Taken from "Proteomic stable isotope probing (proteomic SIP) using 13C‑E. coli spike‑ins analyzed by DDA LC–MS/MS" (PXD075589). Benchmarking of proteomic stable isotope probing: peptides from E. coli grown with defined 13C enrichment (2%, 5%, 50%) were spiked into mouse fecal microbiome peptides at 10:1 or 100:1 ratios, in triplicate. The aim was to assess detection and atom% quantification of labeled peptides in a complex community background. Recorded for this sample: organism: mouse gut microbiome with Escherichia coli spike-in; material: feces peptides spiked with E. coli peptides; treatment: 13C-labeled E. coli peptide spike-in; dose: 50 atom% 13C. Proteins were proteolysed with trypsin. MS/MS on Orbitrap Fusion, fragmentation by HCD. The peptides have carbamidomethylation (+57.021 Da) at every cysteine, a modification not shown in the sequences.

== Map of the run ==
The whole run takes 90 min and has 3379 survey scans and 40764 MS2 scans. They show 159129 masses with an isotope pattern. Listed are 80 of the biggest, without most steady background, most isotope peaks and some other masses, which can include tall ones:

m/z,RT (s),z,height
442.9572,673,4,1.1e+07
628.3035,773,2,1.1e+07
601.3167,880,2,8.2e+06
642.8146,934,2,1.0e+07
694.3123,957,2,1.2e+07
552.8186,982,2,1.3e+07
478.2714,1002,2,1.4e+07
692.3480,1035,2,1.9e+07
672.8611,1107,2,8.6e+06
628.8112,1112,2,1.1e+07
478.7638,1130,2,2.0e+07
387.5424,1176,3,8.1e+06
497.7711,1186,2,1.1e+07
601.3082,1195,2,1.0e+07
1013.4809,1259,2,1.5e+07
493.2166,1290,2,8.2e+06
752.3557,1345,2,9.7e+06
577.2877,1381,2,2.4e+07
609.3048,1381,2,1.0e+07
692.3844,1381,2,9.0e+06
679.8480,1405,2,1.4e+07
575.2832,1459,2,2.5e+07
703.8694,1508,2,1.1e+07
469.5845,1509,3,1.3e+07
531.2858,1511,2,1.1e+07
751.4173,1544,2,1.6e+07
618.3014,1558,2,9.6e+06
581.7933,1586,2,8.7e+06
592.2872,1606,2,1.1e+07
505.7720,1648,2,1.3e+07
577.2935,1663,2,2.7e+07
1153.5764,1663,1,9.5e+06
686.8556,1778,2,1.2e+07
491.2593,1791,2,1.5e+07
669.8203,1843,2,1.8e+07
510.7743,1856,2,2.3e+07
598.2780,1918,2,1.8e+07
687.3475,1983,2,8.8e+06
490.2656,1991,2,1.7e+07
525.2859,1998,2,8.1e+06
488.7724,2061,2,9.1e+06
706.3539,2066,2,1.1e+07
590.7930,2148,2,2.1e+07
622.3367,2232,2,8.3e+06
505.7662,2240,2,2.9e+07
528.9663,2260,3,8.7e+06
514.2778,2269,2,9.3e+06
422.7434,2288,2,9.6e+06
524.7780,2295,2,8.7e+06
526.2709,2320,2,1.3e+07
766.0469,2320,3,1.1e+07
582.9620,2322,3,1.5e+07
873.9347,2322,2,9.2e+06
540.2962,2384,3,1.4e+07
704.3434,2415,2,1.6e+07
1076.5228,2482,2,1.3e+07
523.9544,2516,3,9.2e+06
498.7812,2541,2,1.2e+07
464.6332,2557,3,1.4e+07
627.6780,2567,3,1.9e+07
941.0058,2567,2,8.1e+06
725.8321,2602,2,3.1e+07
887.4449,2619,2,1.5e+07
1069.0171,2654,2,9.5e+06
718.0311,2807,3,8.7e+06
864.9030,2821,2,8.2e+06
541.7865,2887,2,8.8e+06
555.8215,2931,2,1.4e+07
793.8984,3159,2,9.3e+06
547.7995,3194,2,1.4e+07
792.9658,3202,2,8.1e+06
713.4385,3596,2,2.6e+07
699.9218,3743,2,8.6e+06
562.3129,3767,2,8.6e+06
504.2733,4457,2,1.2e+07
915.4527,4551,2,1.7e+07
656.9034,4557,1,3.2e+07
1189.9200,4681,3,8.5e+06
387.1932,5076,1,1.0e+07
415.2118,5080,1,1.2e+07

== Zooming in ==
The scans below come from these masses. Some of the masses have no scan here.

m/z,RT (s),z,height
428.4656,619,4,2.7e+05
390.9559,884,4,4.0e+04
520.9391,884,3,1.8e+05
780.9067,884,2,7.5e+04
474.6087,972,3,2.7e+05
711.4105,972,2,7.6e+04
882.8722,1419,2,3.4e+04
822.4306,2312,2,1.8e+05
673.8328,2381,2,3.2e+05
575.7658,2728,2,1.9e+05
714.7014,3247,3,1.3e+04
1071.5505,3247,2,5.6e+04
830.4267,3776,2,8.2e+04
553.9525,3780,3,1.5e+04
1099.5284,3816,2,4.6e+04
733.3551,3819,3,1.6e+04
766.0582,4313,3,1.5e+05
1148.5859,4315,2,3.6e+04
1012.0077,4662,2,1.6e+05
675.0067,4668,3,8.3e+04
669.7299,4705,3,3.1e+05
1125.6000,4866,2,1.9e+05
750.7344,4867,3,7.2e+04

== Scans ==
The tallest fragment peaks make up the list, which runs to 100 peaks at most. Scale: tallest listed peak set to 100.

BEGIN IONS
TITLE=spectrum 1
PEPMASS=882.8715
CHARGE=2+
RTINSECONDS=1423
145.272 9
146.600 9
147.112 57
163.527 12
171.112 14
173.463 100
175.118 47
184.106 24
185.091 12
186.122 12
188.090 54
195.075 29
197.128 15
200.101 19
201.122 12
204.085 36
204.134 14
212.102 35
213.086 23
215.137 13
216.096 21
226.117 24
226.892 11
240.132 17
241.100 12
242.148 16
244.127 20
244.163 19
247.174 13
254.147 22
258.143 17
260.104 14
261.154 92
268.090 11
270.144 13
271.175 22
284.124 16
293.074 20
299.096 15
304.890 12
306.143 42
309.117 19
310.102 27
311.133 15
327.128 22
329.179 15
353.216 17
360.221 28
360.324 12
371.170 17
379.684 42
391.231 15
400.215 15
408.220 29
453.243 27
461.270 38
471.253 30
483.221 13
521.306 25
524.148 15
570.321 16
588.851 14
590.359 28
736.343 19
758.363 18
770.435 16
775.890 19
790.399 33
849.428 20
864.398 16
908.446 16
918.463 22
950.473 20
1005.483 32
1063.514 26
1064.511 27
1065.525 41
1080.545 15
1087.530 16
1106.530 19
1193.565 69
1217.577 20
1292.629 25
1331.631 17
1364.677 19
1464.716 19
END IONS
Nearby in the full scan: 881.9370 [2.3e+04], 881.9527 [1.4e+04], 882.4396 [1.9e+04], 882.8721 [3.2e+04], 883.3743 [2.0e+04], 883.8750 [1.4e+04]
Peak identities: 147.11 is y1+, 261.15 is y2+, 360.22 is y3+, 461.27 is y4+, 908.45 is y8+, 212.10 is b2+, 327.13 is b3+, 244.13 is y2-NH3+, 195.08 is b2-NH3+, 309.12 is b3-H2O+, 310.10 is b3-NH3+, 184.11 is a2+
Putative peptide: NPDNDDDAFDNATVNK
Confidence in the match: fairly high

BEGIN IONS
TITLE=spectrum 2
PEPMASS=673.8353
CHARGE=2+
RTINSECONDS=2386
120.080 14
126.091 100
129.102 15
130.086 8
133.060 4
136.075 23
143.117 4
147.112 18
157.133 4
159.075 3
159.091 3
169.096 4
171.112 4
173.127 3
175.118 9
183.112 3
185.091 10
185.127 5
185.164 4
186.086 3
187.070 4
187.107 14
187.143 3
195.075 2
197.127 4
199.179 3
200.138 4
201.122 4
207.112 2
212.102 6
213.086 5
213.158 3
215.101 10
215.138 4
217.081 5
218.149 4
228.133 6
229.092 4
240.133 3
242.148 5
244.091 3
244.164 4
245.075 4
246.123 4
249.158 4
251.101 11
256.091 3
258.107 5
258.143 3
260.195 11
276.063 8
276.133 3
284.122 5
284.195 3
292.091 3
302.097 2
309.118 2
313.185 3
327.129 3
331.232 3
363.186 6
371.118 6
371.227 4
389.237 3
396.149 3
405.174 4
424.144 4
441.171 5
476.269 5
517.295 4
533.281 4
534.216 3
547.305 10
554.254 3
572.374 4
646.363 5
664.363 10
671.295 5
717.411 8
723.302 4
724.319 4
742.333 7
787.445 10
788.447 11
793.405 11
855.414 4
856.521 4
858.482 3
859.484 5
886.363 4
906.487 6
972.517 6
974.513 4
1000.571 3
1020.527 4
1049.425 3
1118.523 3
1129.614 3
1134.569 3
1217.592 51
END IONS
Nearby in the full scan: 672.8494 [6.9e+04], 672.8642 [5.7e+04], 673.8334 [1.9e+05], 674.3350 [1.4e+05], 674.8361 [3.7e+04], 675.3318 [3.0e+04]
Peak identities: 147.11 is y1+, 260.20 is y2+, 389.24 is y3+, 517.30 is y4+, 664.36 is y5+, 793.41 is y6+, 906.49 is y7+, 1020.53 is y8+, 1134.57 is y9+, 213.09 is b2+, 327.13 is b3+, 441.17 is b4+, 554.25 is b5+, 129.10 is y1-H2O+, 130.09 is y1-NH3+, 371.23 is y3-H2O+, 195.08 is b2-H2O+, 309.12 is b3-H2O+, 424.14 is b4-NH3+, 185.09 is a2+, 405.17 is internal EFQ, 534.22 is internal EFQE, 120.08 is immonium F
Putative peptide: DPNNLEFQEIK
Confidence in the match: high

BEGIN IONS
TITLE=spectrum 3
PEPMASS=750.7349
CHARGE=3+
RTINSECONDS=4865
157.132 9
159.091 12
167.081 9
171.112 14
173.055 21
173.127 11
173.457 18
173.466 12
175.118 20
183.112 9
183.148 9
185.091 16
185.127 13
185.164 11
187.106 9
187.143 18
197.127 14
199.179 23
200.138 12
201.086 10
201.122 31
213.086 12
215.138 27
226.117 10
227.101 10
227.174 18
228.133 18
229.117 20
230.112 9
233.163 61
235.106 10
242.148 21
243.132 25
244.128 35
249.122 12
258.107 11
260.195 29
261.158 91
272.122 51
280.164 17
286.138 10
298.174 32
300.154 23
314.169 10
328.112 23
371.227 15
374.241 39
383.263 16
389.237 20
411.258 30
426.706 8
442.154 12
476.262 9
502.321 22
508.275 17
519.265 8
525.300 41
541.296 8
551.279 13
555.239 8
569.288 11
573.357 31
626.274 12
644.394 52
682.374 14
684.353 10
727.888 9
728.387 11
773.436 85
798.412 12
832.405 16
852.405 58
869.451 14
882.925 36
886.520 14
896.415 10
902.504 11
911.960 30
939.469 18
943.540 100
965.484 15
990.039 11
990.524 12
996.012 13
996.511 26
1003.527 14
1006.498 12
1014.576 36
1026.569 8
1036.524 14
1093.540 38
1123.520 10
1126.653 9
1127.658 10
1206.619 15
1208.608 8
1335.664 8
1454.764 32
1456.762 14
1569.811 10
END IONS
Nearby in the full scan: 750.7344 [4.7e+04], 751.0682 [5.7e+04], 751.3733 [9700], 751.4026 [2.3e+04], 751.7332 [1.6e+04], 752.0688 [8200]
Peak identities: 260.20 is y2+, 389.24 is y3+, 502.32 is y4+, 573.36 is y5+, 644.39 is y6+, 773.44 is y7+, 886.52 is y8+, 943.54 is y9+, 1014.58 is y10+, 1127.66 is y11+, 1454.76 is y14+, 727.89 is y14++, 990.04 is y19++, 173.06 is b2+, 272.12 is b3+, 569.29 is b6+, 682.37 is b7+, 1123.52 is b11+, 371.23 is y3-H2O+, 551.28 is b6-H2O+, 244.13 is a3+, 541.30 is a6+, 242.15 is internal LAG, 280.16 is internal PSI-H2O, 298.17 is internal PSI, 300.15 is internal DLA, 314.17 is internal LEA, 328.11 is internal PDD, 411.26 is internal PSII, 442.15 is internal NPDD, 525.30 is internal PSIIN, 728.39 is y14++ M+1
Putative peptide: DGVPSIINPDDLAGLEAALELK
Confidence in the match: high

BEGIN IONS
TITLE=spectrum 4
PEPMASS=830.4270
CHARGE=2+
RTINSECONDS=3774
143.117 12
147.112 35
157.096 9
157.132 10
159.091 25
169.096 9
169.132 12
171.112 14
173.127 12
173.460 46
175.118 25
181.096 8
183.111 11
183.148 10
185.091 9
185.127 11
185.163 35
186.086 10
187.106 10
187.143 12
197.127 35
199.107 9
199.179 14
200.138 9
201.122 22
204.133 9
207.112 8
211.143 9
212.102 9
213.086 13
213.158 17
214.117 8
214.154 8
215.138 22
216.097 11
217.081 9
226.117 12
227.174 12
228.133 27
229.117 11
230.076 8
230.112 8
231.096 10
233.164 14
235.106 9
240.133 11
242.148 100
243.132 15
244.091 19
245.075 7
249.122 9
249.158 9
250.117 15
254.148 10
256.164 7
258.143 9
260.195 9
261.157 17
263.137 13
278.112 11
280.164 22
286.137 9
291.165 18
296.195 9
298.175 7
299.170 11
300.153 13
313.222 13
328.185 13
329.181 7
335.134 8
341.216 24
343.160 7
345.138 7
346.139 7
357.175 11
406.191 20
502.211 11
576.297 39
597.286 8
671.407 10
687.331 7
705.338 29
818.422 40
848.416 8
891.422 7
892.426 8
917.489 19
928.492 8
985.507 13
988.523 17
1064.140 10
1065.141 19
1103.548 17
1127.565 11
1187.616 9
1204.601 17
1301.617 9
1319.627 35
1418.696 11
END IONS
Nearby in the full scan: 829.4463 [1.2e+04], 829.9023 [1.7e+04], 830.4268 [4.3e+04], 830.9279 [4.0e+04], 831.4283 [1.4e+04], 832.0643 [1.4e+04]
Peak identities: 147.11 is y1+, 204.13 is y2+, 291.17 is y3+, 406.19 is y4+, 576.30 is y6+, 705.34 is y7+, 818.42 is y8+, 917.49 is y9+, 988.52 is y10+, 1103.55 is y11+, 1204.60 is y12+, 1319.63 is y13+, 1418.70 is y14+, 242.15 is b3+, 341.22 is b4+, 187.11 is y2-NH3+, 687.33 is y7-H2O+, 1301.62 is y13-H2O+, 214.15 is a3+, 313.22 is a4+, 286.14 is internal DAV, 300.15 is internal IEG, 328.19 is internal LVD
Putative peptide: GALVDTDAVIEGLDSGK
Confidence in the match: high

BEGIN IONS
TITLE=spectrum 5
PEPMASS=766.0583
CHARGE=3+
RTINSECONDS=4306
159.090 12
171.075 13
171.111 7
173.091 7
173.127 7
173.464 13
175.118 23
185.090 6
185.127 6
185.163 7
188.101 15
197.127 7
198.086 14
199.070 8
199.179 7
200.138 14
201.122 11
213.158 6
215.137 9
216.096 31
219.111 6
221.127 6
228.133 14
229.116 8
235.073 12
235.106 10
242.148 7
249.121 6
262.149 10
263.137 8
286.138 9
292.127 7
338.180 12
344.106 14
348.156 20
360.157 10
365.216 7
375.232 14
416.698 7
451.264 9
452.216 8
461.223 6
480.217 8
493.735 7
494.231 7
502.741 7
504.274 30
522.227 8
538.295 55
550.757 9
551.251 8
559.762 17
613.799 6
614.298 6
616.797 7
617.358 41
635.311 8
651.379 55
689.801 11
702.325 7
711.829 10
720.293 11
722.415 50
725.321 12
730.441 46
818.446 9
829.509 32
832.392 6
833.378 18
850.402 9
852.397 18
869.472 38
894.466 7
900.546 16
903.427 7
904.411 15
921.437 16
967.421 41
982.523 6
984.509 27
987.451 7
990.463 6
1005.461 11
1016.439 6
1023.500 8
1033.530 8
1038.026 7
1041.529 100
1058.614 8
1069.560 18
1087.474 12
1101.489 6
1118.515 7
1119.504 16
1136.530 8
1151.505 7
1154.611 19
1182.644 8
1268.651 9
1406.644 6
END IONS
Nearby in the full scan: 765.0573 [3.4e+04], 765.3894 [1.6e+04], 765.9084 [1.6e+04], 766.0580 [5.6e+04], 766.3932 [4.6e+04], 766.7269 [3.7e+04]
Peak identities: 175.12 is y1+, 262.15 is y2+, 375.23 is y3+, 504.27 is y4+, 617.36 is y5+, 730.44 is y6+, 829.51 is y7+, 900.55 is y8+, 1058.61 is y10+, 852.40 is b8+, 967.42 is b9+, 1151.51 is b11+, 689.80 is b14-H2O++, 725.32 is b15-H2O++, 228.13 is internal GAV, 286.14 is internal AVD, 159.09 is immonium W
Putative peptide: DSWVHGAVDPSSGTAVLLEISR
Confidence in the match: high

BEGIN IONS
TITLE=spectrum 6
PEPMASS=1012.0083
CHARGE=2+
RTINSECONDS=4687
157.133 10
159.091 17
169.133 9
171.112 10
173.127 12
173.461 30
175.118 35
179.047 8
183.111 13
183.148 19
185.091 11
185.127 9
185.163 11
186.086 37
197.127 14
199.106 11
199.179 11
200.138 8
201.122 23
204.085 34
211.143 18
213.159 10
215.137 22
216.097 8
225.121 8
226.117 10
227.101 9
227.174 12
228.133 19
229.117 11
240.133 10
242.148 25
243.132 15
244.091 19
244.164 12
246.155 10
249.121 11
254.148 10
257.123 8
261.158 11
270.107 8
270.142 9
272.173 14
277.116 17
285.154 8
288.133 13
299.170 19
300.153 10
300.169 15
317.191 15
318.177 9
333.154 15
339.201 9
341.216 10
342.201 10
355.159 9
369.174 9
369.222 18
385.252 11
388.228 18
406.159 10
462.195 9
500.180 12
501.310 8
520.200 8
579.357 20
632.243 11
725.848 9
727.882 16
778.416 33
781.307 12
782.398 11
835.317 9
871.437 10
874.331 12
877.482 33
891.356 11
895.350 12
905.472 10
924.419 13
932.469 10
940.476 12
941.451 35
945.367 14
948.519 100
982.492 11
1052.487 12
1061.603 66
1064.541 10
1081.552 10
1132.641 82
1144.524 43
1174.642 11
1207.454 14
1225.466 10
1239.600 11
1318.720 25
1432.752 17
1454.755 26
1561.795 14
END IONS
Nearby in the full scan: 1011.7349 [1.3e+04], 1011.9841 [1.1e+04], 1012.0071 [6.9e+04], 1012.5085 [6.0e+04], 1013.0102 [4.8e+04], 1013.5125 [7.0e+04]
Peak identities: 175.12 is y1+, 246.16 is y2+, 317.19 is y3+, 388.23 is y4+, 501.31 is y5+, 778.42 is y7+, 877.48 is y8+, 948.52 is y9+, 1061.60 is y10+, 1132.64 is y11+, 1318.72 is y12+, 1432.75 is y13+, 1561.80 is y14+, 186.09 is b2+, 333.15 is b3+, 462.20 is b4+, 891.36 is b7+, 874.33 is b7-NH3+, 945.37 is b8-NH3+, 285.15 is internal AVN, 406.16 is internal FEE, 520.20 is internal NFEE, 159.09 is immonium W
Putative peptide: ANFEENWAIAVNYLAAAR
Confidence in the match: high

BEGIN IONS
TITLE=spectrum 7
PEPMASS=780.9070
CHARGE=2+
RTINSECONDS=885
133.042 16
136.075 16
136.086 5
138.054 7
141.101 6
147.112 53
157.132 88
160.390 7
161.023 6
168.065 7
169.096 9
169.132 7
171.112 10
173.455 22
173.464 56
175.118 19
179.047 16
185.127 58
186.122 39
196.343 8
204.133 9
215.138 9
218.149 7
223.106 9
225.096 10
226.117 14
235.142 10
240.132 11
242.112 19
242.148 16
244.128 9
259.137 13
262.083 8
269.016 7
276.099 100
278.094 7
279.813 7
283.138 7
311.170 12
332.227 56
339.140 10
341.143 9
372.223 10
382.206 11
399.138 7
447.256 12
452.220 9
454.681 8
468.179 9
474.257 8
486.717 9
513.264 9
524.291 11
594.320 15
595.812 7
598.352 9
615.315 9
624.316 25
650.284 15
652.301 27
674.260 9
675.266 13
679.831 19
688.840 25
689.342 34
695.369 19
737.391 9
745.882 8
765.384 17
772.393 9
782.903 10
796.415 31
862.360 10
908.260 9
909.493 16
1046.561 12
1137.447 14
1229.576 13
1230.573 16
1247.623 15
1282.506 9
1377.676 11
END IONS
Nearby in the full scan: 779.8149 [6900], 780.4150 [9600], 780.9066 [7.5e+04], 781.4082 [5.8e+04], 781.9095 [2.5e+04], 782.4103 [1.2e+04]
Peak identities: 147.11 is y1+, 332.23 is y3+, 447.26 is y4+, 594.32 is y5+, 695.37 is y6+, 796.42 is y7+, 909.49 is y8+, 1046.56 is y9+, 595.81 is y11++, 1247.62 is y12+, 624.32 is y12++, 688.84 is y13++, 185.13 is b2+, 652.30 is b7+, 765.38 is b8+, 1229.58 is b12+, 615.32 is y12-H2O++, 679.83 is y13-H2O++, 157.13 is a2+, 737.39 is a8+, 772.39 is precursor-NH3++, 339.14 is internal GGSH, 689.34 is y13++ M+1, 1230.57 is b12+ M+1
Putative peptide: ALEGGSHITTFDGKK
Confidence in the match: high

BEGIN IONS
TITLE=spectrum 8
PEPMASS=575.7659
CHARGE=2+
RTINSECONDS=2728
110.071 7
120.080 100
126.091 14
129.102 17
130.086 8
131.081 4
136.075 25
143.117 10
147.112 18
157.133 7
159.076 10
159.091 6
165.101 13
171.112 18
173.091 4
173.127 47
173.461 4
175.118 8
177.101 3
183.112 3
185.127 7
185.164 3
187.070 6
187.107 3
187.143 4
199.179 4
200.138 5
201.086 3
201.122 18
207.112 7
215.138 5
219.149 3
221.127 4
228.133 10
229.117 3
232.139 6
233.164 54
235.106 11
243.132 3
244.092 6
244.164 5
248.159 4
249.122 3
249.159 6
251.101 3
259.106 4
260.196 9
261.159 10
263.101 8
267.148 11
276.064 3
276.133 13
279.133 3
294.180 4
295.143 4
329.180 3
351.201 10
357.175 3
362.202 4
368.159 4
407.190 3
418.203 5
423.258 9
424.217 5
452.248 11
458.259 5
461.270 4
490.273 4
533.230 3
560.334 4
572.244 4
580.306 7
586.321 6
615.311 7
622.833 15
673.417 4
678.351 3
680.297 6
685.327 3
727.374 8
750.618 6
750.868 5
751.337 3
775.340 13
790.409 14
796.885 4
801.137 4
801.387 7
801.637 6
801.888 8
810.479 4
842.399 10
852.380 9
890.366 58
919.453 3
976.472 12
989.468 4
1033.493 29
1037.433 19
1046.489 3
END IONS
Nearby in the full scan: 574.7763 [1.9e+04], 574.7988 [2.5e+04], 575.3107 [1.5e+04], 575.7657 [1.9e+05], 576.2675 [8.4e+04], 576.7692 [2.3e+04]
Peak identities: 147.11 is y1+, 294.18 is y2+, 351.20 is y3+, 452.25 is y4+, 615.31 is y5+, 775.34 is y6+, 890.37 is y7+, 1037.43 is y8+, 261.16 is b2+, 129.10 is y1-H2O+, 130.09 is y1-NH3+, 233.16 is a2+, 120.08 is immonium F, 136.08 is immonium Y
Putative peptide: LFDCYTGFK
Confidence in the match: high

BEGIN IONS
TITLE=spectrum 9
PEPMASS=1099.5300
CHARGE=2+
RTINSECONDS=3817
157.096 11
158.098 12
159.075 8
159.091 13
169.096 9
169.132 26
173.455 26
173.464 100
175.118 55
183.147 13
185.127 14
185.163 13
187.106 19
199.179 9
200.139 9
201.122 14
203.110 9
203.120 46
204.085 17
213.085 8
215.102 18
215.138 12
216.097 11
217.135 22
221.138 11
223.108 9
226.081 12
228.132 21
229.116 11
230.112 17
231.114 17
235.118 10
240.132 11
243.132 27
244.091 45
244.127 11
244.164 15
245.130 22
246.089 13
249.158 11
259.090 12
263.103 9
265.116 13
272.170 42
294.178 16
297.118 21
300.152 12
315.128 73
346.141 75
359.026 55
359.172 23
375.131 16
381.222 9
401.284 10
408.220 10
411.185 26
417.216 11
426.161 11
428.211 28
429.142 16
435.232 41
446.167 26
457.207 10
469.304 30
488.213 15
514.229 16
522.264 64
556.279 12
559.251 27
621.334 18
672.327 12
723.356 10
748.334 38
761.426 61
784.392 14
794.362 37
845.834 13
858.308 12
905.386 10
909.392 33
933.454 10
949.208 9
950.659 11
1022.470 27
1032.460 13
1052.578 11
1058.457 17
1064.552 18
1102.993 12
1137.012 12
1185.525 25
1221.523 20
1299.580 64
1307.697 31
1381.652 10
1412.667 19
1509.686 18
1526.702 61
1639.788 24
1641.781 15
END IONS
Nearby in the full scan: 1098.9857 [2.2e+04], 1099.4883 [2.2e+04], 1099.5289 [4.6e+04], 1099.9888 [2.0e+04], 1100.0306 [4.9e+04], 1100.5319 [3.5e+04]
Peak identities: 175.12 is y1+, 272.17 is y2+, 435.23 is y3+, 794.36 is y6+, 909.39 is y7+, 1022.47 is y8+, 1185.53 is y9+, 1299.58 is y10+, 1412.67 is y11+, 1526.70 is y12+, 1639.79 is y13+, 245.13 is b2+, 359.17 is b3+, 488.21 is b4+, 559.25 is b5+, 672.33 is b6+, 1509.69 is y12-NH3+, 217.14 is a2+, 297.12 is internal NEA-H2O, 315.13 is internal NEA, 375.13 is internal MNE, 428.21 is internal NEAI, 446.17 is internal MNEA
Putative peptide: LMNEAININYIDETEYPR
Confidence in the match: high

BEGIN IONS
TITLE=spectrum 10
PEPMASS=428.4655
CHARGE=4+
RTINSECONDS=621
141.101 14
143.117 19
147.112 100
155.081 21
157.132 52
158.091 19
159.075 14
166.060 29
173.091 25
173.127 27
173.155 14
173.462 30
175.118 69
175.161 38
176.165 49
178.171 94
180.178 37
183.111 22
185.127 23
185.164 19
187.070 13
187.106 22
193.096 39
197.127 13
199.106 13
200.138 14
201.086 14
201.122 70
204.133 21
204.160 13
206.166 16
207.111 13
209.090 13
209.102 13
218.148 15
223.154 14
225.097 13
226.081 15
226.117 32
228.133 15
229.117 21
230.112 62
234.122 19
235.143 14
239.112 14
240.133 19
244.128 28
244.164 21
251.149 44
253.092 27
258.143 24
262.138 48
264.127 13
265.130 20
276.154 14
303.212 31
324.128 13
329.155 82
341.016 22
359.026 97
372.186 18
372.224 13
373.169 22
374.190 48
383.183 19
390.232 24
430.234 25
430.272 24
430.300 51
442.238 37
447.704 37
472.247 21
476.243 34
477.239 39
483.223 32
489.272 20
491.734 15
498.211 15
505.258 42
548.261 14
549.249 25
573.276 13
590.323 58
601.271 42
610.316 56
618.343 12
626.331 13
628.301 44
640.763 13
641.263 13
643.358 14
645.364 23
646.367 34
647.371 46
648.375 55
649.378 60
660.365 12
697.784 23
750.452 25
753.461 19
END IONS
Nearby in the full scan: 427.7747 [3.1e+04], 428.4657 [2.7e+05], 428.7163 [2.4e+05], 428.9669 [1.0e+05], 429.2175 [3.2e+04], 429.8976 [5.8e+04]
Peak identities: 147.11 is y1+, 262.14 is y2+, 390.23 is y3+, 505.26 is y4+, 618.34 is y5+, 329.16 is b3+, 442.24 is b4+, 628.30 is b6+, 383.18 is b7++, 447.70 is b8++, 483.22 is b9++, 244.13 is y2-H2O+, 372.22 is y3-H2O+, 187.11 is y3-NH3++
Putative peptide: RGDIADHEAQIDKDK
Confidence in the match: high

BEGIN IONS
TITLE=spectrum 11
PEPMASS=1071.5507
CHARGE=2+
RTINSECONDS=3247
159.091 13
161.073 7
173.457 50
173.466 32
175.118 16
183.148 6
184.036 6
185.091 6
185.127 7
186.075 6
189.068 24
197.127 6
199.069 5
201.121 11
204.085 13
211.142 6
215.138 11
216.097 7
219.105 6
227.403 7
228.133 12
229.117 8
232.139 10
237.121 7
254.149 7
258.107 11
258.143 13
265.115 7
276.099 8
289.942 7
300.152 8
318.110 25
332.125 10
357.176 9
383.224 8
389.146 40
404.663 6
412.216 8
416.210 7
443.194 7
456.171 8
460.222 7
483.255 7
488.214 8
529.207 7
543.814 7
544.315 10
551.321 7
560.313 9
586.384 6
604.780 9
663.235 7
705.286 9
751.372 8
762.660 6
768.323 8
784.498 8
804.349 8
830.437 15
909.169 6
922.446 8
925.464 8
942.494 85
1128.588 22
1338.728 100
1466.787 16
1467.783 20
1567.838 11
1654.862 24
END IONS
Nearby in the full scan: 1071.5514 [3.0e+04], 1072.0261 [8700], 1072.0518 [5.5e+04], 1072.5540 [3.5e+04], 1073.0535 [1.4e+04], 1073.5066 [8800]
Peak identities: 175.12 is y1+, 232.14 is y2+, 560.31 is y5+, 942.49 is y9+, 1128.59 is y11+, 1338.73 is y13+, 1466.79 is y15+, 1567.84 is y16+, 804.35 is b9+, 925.46 is y9-NH3+, 254.15 is internal PVG, 300.15 is internal DAI, 383.22 is internal SVPV, 1467.78 is y15+ M+1
Putative peptide: GM[Oxidation]DAIATGAPISVPVGENTLGR
Confidence in the match: fairly high

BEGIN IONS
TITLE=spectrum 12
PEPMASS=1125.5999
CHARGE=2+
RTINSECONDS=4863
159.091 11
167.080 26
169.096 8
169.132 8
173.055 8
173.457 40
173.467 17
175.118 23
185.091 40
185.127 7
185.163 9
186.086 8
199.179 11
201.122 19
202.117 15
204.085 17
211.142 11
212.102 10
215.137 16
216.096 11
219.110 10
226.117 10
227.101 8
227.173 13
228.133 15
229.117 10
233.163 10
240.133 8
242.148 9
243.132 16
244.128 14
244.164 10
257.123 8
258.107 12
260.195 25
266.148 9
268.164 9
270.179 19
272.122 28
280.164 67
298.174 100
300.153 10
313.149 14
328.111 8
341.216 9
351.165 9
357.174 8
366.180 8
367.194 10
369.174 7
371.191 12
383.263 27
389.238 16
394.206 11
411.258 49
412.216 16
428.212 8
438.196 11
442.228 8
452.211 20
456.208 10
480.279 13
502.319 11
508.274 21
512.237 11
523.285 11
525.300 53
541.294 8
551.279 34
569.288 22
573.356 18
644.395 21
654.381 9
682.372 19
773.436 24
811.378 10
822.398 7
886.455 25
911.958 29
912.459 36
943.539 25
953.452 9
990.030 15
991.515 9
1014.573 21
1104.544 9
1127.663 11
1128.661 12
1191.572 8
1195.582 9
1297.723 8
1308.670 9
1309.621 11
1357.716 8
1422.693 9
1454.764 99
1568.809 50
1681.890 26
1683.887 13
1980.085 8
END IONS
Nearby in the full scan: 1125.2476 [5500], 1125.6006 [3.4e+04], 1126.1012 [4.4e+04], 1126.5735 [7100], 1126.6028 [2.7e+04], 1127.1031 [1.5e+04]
Same neutral mass as scan 3, in a different charge state and at about the same time. The peaks in common include scan 3's y5+, y6+, y7+, y9+, y10+, y11+, y14+ and y19++.
Peak identities: 260.20 is y2+, 389.24 is y3+, 502.32 is y4+, 573.36 is y5+, 644.40 is y6+, 773.44 is y7+, 943.54 is y9+, 1014.57 is y10+, 1127.66 is y11+, 1357.72 is y13+, 1454.76 is y14+, 1568.81 is y15+, 1681.89 is y16+, 990.03 is y19++, 173.06 is b2+, 272.12 is b3+, 369.17 is b4+, 456.21 is b5+, 569.29 is b6+, 682.37 is b7+, 351.17 is b4-H2O+, 438.20 is b5-H2O+, 551.28 is b6-H2O+, 244.13 is a3+, 428.21 is a5+, 541.29 is a6+, 654.38 is a7+, 242.15 is internal LAG, 280.16 is internal PSI-H2O, 298.17 is internal PSI, 300.15 is internal DLA, 328.11 is internal PDD, 341.22 is internal IIN, 357.17 is internal DLAG, 371.19 is internal AGLE, 411.26 is internal PSII, 525.30 is internal PSIIN, 1128.66 is y11+ M+1
Putative peptide: DGVPSIINPDDLAGLEAALELK
Confidence in the match: high

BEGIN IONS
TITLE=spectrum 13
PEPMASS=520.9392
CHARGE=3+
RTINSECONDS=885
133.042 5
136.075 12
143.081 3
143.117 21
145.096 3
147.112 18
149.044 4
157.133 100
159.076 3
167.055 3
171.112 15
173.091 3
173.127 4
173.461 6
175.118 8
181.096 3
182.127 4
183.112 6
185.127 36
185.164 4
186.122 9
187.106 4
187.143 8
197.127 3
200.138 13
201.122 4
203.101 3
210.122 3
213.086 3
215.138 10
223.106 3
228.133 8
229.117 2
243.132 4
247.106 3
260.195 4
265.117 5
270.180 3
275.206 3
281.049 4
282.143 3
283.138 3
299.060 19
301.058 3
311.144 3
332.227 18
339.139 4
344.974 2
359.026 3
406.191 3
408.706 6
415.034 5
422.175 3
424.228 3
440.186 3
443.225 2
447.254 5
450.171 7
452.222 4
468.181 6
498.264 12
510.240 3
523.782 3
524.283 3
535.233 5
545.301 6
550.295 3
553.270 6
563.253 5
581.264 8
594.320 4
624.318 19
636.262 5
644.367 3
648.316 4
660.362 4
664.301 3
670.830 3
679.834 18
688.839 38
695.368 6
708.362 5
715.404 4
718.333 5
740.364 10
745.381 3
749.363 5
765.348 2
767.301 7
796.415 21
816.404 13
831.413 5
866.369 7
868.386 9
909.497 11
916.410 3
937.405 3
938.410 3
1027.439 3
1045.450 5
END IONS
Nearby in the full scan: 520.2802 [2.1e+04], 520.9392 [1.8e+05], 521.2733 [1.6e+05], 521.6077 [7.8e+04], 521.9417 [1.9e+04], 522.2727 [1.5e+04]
Same neutral mass as scan 7, in a different charge state and at about the same time. The peaks in common include that scan's y3+, y4+, y5+, y6+, y7+, y8+, y12++ and y13++.
Peak identities: 147.11 is y1+, 275.21 is y2+, 332.23 is y3+, 447.25 is y4+, 594.32 is y5+, 695.37 is y6+, 796.42 is y7+, 909.50 is y8+, 523.78 is y9++, 624.32 is y12++, 688.84 is y13++, 745.38 is y14++, 185.13 is b2+, 679.83 is y13-H2O++, 157.13 is a2+, 186.12 is internal GK, 187.14 is internal IT-CO, 197.13 is internal IT-H2O, 203.10 is internal TT, 215.14 is internal IT, 243.13 is internal LE, 339.14 is internal GGSH, 524.28 is y9++ M+1
Putative peptide: ALEGGSHITTFDGKK
Confidence in the match: high

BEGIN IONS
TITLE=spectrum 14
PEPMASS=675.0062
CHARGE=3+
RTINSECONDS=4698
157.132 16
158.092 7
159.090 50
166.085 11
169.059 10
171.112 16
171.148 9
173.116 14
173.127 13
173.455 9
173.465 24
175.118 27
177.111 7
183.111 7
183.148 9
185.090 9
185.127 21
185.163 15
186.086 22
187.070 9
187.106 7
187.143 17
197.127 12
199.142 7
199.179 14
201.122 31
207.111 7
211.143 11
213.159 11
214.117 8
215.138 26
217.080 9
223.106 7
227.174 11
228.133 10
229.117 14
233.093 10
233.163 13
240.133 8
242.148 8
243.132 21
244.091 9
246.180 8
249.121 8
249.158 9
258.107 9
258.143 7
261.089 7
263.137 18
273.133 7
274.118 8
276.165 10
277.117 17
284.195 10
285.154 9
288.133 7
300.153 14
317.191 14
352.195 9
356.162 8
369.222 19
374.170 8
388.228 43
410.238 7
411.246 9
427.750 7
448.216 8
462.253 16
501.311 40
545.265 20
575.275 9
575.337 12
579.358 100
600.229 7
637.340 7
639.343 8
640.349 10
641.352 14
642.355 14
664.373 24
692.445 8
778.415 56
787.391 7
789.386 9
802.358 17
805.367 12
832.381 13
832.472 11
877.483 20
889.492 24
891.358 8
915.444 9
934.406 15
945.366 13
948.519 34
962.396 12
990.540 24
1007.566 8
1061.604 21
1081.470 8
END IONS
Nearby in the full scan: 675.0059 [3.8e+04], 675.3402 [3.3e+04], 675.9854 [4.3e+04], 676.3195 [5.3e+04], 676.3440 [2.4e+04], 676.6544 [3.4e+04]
Same neutral mass as scan 6, in a different charge state and at about the same time. Shared peaks include that scan's y1+, y3+, y4+, y5+, y7+, y8+, y9+ and y10+.
Peak identities: 175.12 is y1+, 317.19 is y3+, 388.23 is y4+, 501.31 is y5+, 664.37 is y6+, 778.42 is y7+, 877.48 is y8+, 948.52 is y9+, 1061.60 is y10+, 186.09 is b2+, 891.36 is b7+, 962.40 is b8+, 169.06 is b2-NH3+, 945.37 is b8-NH3+, 158.09 is a2+, 214.12 is internal AAA, 284.20 is internal IAV, 285.15 is internal AVN, 448.22 is internal AVNY, 159.09 is immonium W
Putative peptide: ANFEENWAIAVNYLAAAR
Confidence in the match: high

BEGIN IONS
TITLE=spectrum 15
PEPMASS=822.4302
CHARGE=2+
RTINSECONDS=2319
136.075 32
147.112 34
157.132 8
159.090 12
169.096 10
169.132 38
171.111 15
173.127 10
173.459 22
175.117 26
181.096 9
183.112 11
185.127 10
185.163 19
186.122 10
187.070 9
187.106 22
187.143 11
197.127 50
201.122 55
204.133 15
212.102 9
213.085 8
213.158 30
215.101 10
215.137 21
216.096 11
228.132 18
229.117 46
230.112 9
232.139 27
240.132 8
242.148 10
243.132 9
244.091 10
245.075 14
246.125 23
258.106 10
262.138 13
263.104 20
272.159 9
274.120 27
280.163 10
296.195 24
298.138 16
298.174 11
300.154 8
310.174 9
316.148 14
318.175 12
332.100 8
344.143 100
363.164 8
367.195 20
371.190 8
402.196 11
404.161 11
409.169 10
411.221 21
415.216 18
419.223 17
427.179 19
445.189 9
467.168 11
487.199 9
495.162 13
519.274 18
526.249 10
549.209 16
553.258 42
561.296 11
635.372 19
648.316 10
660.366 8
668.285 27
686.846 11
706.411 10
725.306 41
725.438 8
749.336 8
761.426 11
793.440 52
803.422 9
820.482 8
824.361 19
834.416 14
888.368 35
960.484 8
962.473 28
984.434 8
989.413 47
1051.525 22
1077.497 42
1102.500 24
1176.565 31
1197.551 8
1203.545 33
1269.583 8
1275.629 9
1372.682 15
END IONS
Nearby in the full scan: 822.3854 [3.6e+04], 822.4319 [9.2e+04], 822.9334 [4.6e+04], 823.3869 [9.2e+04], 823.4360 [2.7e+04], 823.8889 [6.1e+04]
Peak identities: 147.11 is y1+, 262.14 is y2+, 519.27 is y5+, 648.32 is y6+, 834.42 is y8+, 962.47 is y10+, 1077.50 is y11+, 1176.57 is y12+, 1275.63 is y13+, 1372.68 is y14+, 686.85 is y14++, 171.11 is b2+, 272.16 is b3+
Putative peptide: IGTPVVDGASVEGTVDK
Confidence in the match: fairly high

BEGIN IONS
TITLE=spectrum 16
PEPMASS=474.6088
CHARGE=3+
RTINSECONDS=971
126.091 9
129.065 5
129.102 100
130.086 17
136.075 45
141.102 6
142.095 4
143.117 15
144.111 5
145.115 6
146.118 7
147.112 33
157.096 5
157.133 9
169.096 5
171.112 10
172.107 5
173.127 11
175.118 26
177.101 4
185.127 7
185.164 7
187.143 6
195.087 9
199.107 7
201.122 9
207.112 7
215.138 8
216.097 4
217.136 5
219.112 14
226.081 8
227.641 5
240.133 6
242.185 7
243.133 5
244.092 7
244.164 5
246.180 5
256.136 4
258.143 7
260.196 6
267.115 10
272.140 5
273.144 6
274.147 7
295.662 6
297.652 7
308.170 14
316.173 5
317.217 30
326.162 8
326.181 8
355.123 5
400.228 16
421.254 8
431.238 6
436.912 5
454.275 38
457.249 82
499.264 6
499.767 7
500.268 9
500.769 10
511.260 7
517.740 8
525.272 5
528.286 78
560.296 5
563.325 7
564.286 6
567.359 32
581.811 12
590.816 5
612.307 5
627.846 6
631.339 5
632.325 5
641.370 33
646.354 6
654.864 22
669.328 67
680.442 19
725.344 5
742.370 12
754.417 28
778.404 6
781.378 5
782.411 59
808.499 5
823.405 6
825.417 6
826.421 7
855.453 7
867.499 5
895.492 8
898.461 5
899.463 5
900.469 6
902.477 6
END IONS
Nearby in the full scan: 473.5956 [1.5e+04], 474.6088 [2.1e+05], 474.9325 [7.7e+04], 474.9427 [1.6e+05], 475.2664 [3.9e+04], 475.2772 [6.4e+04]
Peak identities: 147.11 is y1+, 260.20 is y2+, 317.22 is y3+, 454.28 is y4+, 227.64 is y4++, 567.36 is y5+, 680.44 is y6+, 808.50 is y7+, 590.82 is y10++, 654.86 is y11++, 436.91 is y11+++, 242.19 is b2+, 742.37 is b6+, 855.45 is b7+, 581.81 is b10++, 129.10 is y1-H2O+, 130.09 is y1-NH3+, 646.35 is y11-NH3++, 725.34 is b6-NH3+, 308.17 is internal IHG, 421.25 is internal IIHG
Putative peptide: IKENEQIIHGIK
Confidence in the match: high

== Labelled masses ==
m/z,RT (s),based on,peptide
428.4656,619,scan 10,RGDIADHEAQIDKDK
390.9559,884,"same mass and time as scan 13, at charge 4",ALEGGSHITTFDGKK
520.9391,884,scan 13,ALEGGSHITTFDGKK
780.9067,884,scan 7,ALEGGSHITTFDGKK
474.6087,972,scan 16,IKENEQIIHGIK
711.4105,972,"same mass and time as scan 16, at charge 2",IKENEQIIHGIK
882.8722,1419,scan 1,NPDNDDDAFDNATVNK
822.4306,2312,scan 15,IGTPVVDGASVEGTVDK
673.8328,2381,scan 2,DPNNLEFQEIK
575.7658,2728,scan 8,LFDCYTGFK
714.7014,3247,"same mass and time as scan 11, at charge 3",GM[Oxidation]DAIATGAPISVPVGENTLGR
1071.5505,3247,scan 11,GM[Oxidation]DAIATGAPISVPVGENTLGR
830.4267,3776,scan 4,GALVDTDAVIEGLDSGK
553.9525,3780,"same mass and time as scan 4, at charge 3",GALVDTDAVIEGLDSGK
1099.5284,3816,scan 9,LMNEAININYIDETEYPR
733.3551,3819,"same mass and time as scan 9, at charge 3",LMNEAININYIDETEYPR
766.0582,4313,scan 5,DSWVHGAVDPSSGTAVLLEISR
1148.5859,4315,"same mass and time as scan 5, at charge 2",DSWVHGAVDPSSGTAVLLEISR
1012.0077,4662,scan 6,ANFEENWAIAVNYLAAAR
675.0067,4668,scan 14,ANFEENWAIAVNYLAAAR
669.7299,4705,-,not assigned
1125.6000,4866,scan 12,DGVPSIINPDDLAGLEAALELK
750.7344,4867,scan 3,DGVPSIINPDDLAGLEAALELK